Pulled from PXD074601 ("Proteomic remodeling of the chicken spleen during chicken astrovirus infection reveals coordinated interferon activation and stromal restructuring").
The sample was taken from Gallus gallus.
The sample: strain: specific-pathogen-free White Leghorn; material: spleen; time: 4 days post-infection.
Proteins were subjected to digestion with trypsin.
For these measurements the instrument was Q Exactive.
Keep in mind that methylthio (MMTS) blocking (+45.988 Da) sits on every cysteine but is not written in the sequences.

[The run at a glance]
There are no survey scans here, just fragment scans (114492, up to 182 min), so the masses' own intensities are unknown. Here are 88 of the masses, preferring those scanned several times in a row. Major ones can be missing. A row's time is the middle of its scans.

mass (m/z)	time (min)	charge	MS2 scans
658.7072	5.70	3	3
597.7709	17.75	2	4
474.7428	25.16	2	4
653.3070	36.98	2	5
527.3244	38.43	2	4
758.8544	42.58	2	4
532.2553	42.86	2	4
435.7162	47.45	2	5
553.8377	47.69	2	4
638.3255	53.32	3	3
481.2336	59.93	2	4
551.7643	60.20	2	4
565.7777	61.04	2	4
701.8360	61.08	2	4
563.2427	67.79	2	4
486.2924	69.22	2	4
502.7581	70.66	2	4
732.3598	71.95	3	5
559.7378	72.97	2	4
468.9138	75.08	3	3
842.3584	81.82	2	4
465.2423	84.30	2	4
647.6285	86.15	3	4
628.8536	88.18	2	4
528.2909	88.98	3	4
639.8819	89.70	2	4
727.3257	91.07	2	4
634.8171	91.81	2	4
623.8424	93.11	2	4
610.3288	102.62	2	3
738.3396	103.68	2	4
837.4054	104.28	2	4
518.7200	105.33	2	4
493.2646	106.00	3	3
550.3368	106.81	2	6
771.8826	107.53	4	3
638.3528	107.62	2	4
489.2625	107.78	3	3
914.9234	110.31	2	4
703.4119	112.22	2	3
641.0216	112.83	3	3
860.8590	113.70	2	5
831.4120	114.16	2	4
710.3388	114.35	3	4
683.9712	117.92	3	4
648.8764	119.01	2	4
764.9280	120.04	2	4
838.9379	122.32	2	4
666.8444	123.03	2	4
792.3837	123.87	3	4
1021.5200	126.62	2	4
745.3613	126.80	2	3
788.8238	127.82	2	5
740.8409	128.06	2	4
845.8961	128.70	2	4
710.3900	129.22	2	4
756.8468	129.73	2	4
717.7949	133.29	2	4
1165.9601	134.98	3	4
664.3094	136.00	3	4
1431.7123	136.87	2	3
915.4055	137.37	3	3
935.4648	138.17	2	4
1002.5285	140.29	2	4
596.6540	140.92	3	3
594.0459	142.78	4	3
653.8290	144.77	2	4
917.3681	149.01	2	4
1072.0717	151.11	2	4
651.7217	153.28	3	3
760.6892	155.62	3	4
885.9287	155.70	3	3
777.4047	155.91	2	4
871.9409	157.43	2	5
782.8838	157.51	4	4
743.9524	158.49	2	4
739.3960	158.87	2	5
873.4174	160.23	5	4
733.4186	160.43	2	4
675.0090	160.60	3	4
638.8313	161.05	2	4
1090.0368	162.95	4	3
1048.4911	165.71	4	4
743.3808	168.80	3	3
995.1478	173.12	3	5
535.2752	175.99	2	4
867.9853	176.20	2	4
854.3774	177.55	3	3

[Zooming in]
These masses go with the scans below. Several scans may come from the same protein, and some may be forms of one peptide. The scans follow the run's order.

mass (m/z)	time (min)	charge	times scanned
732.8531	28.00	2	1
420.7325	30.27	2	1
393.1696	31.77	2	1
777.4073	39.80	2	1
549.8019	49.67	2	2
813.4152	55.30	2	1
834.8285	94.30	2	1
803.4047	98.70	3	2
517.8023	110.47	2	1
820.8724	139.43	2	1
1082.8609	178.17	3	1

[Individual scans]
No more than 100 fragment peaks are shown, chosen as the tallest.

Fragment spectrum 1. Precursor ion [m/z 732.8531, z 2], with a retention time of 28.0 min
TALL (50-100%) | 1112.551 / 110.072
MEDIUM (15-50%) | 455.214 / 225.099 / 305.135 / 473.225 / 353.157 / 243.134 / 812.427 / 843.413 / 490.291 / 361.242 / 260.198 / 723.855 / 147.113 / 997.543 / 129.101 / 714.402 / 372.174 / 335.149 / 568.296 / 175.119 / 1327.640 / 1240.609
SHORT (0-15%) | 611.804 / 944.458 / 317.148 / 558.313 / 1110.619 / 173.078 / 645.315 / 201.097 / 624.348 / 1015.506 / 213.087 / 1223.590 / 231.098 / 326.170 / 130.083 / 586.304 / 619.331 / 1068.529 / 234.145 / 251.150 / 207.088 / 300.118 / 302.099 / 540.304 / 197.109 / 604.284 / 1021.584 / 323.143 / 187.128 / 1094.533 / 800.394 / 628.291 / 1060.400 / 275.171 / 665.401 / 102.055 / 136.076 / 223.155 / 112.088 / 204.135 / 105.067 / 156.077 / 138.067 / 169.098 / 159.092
Peak annotations: 110.072 is Imm-H, 112.088 is Imm-R-NH3, 169.098 is int. PA, 175.119 is y1+, 207.088 is b2-H2O+, 225.099 is b2+, 335.149 is b3-H2O+, 353.157 is b3+, 604.284 is b6-H2O+, 611.804 is y11-H2O++, 628.291 is y5-NH3+, 645.315 is y5+, 723.855 is parent-H2O++, 843.413 is y7+, 944.458 is y8+, 1015.506 is y9+, 1094.533 is y10-H2O+, 1112.551 is y10+, 1223.590 is y11-NH3+, 1240.609 is y11+, 1327.640 is y12+
Peptide: HSQPATPTPMQNR, near certain, 99%

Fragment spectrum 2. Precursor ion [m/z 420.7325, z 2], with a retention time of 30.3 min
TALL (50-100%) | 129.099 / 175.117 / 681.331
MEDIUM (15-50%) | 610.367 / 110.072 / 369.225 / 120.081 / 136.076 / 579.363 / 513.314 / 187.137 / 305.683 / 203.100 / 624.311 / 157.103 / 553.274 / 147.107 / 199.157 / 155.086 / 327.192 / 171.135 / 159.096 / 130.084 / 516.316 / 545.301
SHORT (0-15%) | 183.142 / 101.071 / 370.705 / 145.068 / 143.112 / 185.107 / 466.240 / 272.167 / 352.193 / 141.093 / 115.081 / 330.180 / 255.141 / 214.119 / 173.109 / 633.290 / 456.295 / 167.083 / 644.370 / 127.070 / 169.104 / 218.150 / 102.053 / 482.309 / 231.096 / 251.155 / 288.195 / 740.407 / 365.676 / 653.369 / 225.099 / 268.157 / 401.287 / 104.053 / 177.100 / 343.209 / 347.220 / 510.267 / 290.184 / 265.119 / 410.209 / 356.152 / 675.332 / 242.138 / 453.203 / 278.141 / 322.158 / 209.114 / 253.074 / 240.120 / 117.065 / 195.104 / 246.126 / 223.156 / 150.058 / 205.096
Peak annotations: 102.053 is Imm-E, 175.117 is y1+, 203.100 is a2+, 231.096 is b2+, 255.141 is y2-NH3+, 272.167 is y2+, 305.683 is y6++, 343.209 is y3+, 456.295 is y4+, 513.314 is y5+, 610.367 is y6+
Peptide: TEPGLAPR, near certain, 99%

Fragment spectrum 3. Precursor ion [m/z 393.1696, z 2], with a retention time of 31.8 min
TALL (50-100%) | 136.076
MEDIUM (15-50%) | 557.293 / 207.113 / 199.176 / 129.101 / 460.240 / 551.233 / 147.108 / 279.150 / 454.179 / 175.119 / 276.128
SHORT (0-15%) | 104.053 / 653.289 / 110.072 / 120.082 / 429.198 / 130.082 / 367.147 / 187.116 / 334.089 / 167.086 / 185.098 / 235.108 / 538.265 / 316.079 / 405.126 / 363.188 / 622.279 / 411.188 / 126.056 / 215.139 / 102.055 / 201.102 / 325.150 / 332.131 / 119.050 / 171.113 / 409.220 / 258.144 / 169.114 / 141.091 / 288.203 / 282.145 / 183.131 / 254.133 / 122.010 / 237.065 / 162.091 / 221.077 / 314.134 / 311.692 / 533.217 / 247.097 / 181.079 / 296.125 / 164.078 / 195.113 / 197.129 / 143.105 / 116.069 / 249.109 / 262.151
Peak annotations: 129.101 is y1-H2O+, 136.076 is Imm-Y, 207.113 is a2+, 235.108 is b2+, 316.079 is int. PSC-H2O, 334.089 is int. PSC, 367.147 is y3+, 405.126 is int. APSC, 454.179 is y4+, 533.217 is y5-H2O+, 551.233 is y5+
Peptide: YAPSCAK, near certain, 98%

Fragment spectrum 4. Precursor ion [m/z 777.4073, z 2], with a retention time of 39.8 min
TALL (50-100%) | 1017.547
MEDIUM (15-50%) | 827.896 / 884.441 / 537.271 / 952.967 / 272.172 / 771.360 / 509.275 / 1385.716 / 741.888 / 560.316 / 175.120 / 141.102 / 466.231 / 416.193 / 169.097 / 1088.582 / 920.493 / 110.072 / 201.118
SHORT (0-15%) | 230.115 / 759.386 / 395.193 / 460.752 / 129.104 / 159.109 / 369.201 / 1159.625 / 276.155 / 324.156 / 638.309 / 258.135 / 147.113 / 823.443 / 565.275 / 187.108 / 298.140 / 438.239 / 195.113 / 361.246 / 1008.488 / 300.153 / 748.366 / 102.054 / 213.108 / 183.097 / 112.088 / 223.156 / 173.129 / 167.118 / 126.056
Peak annotations: 102.054 is Imm-E, 112.088 is Imm-R-NH3, 141.102 is a2+, 167.118 is int. PP-CO, 169.097 is b2+, 175.120 is y1+, 195.113 is int. PP, 230.115 is int. GTA, 272.172 is y2+, 298.140 is int. PEA, 324.156 is int. PPE, 395.193 is b4+, 460.752 is y9++, 466.231 is b5+, 509.275 is y10++, 537.271 is b6+, 741.888 is y15++, 823.443 is y8+, 920.493 is y9+, 1017.547 is y10+, 1088.582 is y11+, 1159.625 is y12+, 1385.716 is y14+
Peptide: APPEAAPPPGTAQPPR, near certain, 99%

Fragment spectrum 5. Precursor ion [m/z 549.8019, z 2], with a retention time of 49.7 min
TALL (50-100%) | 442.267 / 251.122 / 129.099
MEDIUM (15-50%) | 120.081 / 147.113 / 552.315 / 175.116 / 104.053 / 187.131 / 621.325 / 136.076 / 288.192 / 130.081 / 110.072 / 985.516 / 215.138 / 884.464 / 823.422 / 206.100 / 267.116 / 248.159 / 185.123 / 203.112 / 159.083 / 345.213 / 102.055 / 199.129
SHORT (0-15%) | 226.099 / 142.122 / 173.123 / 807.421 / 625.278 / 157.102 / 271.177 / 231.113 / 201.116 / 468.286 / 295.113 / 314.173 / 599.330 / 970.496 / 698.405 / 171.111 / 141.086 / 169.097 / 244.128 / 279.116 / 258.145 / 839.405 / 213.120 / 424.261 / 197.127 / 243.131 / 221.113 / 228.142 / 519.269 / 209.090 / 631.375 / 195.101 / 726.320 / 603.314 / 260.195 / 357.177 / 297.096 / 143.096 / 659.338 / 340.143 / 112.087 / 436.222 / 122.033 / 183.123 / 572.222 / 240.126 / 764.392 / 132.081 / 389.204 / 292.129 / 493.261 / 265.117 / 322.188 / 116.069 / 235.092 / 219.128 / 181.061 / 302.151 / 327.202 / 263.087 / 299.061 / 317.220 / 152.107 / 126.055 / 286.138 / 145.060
Peak annotations: 102.055 is Imm-E, 104.053 is Imm-M, 110.072 is Imm-H, 147.113 is y1+, 197.127 is b2-H2O+, 215.138 is b2+, 260.195 is y2+, 468.286 is y4+, 493.261 is y9++, 599.330 is y5+, 698.405 is y6+, 839.405 is b8+, 884.464 is y8+, 985.516 is y9+
Peptide: ITGEVMHALK, near certain, 99%

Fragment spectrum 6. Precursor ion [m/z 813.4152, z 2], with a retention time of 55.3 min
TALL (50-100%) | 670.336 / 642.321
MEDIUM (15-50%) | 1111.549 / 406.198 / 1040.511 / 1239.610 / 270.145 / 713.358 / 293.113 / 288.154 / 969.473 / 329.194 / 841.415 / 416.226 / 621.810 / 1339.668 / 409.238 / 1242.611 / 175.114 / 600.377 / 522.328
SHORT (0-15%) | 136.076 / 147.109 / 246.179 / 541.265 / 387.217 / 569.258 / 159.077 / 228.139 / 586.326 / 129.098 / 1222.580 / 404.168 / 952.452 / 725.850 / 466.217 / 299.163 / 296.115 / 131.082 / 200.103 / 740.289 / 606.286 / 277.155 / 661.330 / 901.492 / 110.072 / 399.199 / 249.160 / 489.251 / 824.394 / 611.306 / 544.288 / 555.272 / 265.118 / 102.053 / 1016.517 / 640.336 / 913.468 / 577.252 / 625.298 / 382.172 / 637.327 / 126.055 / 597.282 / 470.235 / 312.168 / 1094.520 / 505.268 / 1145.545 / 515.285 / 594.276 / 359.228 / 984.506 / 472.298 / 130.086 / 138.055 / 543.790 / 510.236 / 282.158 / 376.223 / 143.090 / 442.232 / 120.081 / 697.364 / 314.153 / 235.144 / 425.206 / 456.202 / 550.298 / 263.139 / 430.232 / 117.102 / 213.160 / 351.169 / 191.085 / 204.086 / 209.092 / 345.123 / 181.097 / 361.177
Peak annotations: 200.103 is int. QA, 213.160 is int. IV, 270.145 is b3-H2O+, 288.154 is b3+, 312.168 is y3-NH3+, 329.194 is y3+, 399.199 is y4-NH3+, 416.226 is y4+, 515.285 is b5+, 611.306 is y12-H2O++, 625.298 is y6-NH3+, 640.336 is b7-NH3+, 642.321 is y6+, 661.330 is y13-NH3++, 713.358 is y7+, 824.394 is y8-NH3+, 841.415 is y8+, 913.468 is b9+, 952.452 is y9-NH3+, 969.473 is y9+, 984.506 is b10+, 1040.511 is y10+, 1094.520 is y11-NH3+, 1111.549 is y11+, 1222.580 is y12-NH3+, 1239.610 is y12+
Peptide: SSIVQAAQQAPESPGR, near certain, 99%

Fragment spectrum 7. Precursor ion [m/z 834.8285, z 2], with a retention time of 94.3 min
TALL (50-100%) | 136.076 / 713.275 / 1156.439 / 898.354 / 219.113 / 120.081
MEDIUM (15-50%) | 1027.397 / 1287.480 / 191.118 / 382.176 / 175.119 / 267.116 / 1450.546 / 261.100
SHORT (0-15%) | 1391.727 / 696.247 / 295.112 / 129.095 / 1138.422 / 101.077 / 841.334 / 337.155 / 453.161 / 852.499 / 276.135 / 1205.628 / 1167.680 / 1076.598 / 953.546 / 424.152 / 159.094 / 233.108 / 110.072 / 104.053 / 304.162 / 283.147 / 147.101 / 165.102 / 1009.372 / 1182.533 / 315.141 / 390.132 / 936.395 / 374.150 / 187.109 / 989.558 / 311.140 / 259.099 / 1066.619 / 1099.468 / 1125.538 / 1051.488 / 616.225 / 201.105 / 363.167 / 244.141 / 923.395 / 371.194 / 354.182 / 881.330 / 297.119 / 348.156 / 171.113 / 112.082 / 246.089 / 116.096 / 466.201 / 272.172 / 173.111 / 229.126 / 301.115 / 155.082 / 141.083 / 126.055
Peak annotations: 104.053 is Imm-M, 120.081 is Imm-F, 136.076 is Imm-Y, 175.119 is y1+, 191.118 is a2+, 201.105 is b2-H2O+, 219.113 is b2+, 267.116 is int. YM-CO, 295.112 is int. YM, 304.162 is y2+, 311.140 is int. FY, 354.182 is a3+, 382.176 is b3+, 390.132 is int. MEE, 424.152 is int. YME, 453.161 is y3+, 616.225 is y4+, 696.247 is y5-NH3+, 713.275 is y5+, 841.334 is y6+, 881.330 is y7-NH3+, 898.354 is y7+, 1027.397 is y8+, 1138.422 is y9-H2O+, 1156.439 is y9+, 1287.480 is y10+, 1450.546 is y11+
Peptide: AFYMEEGQPYCER, near certain, 99%

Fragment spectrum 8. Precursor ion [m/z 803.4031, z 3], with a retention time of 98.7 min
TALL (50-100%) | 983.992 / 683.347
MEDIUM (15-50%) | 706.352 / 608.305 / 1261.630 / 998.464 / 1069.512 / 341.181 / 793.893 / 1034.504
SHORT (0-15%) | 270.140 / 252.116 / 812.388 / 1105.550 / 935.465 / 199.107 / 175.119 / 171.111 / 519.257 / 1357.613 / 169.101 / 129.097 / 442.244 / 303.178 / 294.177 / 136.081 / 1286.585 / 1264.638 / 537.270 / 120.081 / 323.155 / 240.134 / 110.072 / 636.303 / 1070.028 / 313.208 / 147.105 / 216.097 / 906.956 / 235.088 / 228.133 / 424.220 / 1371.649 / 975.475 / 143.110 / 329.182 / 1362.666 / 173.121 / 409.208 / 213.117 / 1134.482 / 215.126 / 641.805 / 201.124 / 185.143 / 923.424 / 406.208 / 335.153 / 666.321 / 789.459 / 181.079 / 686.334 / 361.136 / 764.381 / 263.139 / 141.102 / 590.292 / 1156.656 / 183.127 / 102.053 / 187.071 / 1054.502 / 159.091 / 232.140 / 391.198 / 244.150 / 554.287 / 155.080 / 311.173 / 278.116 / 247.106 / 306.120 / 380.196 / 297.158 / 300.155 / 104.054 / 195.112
Peak annotations: 102.053 is Imm-E, 120.081 is Imm-F, 159.091 is Imm-W, 171.111 is a2+, 175.119 is y1+, 199.107 is b2+, 240.134 is int. PAA, 270.140 is b3+, 341.181 is b4+, 424.220 is b5-H2O+, 666.321 is int. PPWAVD, 686.334 is y12++, 706.352 is y6+, 764.381 is y13++, 906.956 is y16++, 935.465 is y17++, 975.475 is y18-NH3++, 983.992 is y18++, 1034.504 is y19++, 1070.028 is y20++, 1105.550 is y21++, 1371.649 is y12+
Peptide: TPAATPGPTSRPPWAVDPSFAER, very likely, 90%

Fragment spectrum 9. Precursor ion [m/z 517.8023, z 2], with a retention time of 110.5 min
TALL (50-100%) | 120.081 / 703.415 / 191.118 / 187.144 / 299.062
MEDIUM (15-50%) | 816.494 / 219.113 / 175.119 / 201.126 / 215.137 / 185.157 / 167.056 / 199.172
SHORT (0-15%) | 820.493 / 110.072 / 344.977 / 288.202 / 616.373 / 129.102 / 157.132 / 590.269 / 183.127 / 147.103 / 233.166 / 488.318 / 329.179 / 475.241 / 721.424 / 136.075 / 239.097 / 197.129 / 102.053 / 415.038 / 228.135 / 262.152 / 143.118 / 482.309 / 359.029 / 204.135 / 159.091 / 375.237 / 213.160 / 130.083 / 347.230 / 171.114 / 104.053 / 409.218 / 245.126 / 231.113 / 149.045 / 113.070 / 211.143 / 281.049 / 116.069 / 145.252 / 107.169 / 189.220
Peak annotations: 120.081 is Imm-F, 175.119 is y1+, 191.118 is a2+, 219.113 is b2+, 245.126 is y2-NH3+, 262.152 is y2+, 375.237 is y3+, 488.318 is y4+, 616.373 is y5+, 703.415 is y6+, 816.494 is y7+
Peptide: AFISQLLSR, near certain, 99%

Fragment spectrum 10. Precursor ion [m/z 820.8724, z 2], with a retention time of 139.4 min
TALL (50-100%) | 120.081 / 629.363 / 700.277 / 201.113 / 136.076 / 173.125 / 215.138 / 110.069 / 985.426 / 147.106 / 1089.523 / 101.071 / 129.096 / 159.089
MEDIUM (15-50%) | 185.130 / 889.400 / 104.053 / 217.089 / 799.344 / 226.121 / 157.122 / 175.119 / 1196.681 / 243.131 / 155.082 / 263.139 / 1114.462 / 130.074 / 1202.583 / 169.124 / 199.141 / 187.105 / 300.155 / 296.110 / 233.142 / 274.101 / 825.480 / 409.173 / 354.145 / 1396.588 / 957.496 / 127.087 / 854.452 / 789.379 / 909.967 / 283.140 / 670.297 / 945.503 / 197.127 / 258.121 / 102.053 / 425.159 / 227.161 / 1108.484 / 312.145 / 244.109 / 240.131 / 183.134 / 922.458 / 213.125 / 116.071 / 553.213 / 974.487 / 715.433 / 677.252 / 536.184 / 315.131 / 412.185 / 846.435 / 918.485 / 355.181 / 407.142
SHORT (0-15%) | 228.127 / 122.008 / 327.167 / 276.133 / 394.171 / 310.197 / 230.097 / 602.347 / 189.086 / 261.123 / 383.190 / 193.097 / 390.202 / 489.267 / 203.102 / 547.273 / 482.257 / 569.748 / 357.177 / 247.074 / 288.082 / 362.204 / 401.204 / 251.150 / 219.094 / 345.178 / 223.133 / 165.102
Peak annotations: 101.071 is Imm-Q, 120.081 is Imm-F, 159.089 is Imm-W, 215.138 is a2+, 243.131 is b2+, 283.140 is int. GPQ, 296.110 is y2+, 300.155 is b3+, 407.142 is y3-H2O+, 412.185 is int. EGPQ, 425.159 is y3+, 536.184 is y4-NH3+, 553.213 is y4+, 670.297 is y10++, 700.277 is y5+, 799.344 is y6+, 985.426 is y7+, 1114.462 is y8+, 1396.588 is y11+
Peptide: IEGPQEWVFQECK isolated at M+2, near certain, 99%

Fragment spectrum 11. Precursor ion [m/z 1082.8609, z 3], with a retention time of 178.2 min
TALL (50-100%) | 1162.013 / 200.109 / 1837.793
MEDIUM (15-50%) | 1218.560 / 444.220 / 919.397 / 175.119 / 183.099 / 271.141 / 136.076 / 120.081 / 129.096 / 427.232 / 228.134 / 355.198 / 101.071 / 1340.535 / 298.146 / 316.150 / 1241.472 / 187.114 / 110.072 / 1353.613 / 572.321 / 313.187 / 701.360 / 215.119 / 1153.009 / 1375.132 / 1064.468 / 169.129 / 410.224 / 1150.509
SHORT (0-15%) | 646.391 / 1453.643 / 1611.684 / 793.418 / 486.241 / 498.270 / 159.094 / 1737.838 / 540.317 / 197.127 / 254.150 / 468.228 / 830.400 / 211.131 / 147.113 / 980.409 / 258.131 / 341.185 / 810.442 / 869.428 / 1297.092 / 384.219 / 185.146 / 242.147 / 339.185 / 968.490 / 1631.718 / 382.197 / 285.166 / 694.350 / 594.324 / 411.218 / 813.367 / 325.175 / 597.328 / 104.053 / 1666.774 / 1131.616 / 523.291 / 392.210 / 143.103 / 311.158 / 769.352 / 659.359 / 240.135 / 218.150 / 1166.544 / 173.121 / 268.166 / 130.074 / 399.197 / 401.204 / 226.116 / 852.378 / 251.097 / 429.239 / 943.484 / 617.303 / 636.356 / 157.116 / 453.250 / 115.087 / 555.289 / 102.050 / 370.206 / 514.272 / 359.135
Peak annotations: 101.071 is Imm-Q, 104.053 is Imm-M, 110.072 is Imm-H, 115.087 is a2+, 136.076 is Imm-Y, 159.094 is Imm-W, 175.119 is y1+, 271.141 is b3+, 399.197 is b5+, 498.270 is b6+, 555.289 is b7+, 617.303 is y5+, 636.356 is b8-H2O+, 694.350 is b9-NH3+, 968.490 is y8+, 1297.092 is y23++, 1375.132 is y25++, 1631.718 is y15+
Peptide: AAQAGVGVGDWVLYIDGESTGTMTHIEAQNR, very likely, 85%; alternatively anything else, long shot, 15%

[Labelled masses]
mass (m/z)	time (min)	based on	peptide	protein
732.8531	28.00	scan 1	HSQPATPTPMQNR	PDLIM7
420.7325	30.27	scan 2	TEPGLAPR	PDLIM7
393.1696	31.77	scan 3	YAPSCAK	PDLIM7
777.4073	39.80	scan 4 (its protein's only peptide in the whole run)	APPEAAPPPGTAQPPR	SCAMP3 (rests on one peptide)
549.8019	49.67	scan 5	ITGEVMHALK	PDLIM7
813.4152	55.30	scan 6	SSIVQAAQQAPESPGR	PDLIM7
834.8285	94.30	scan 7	AFYMEEGQPYCER	PDLIM7
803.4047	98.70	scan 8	TPAATPGPTSRPPWAVDPSFAER	PDLIM7
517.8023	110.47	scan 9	AFISQLLSR	IDE
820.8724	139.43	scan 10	IEGPQEWVFQECK isolated at M+2	IDE
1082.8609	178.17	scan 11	AAQAGVGVGDWVLYIDGESTGTMTHIEAQNR	PDLIM7

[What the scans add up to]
- Scans 1, 2, 3, 5, 6, 7, 8 and 11: 8 peptides of PDZ and LIM domain protein 7 (PDLIM7, Q679P3). These scans cover residues 39-69, 166-196, 209-237, 296-302, 307-316 and 337-349 of its 416 residues.
- Scans 9 and 10: 2 peptides of Insulin-degrading enzyme (IDE, A0A8V0ZI42). These scans cover residues 405-417 and 716-724 of its 1021 residues.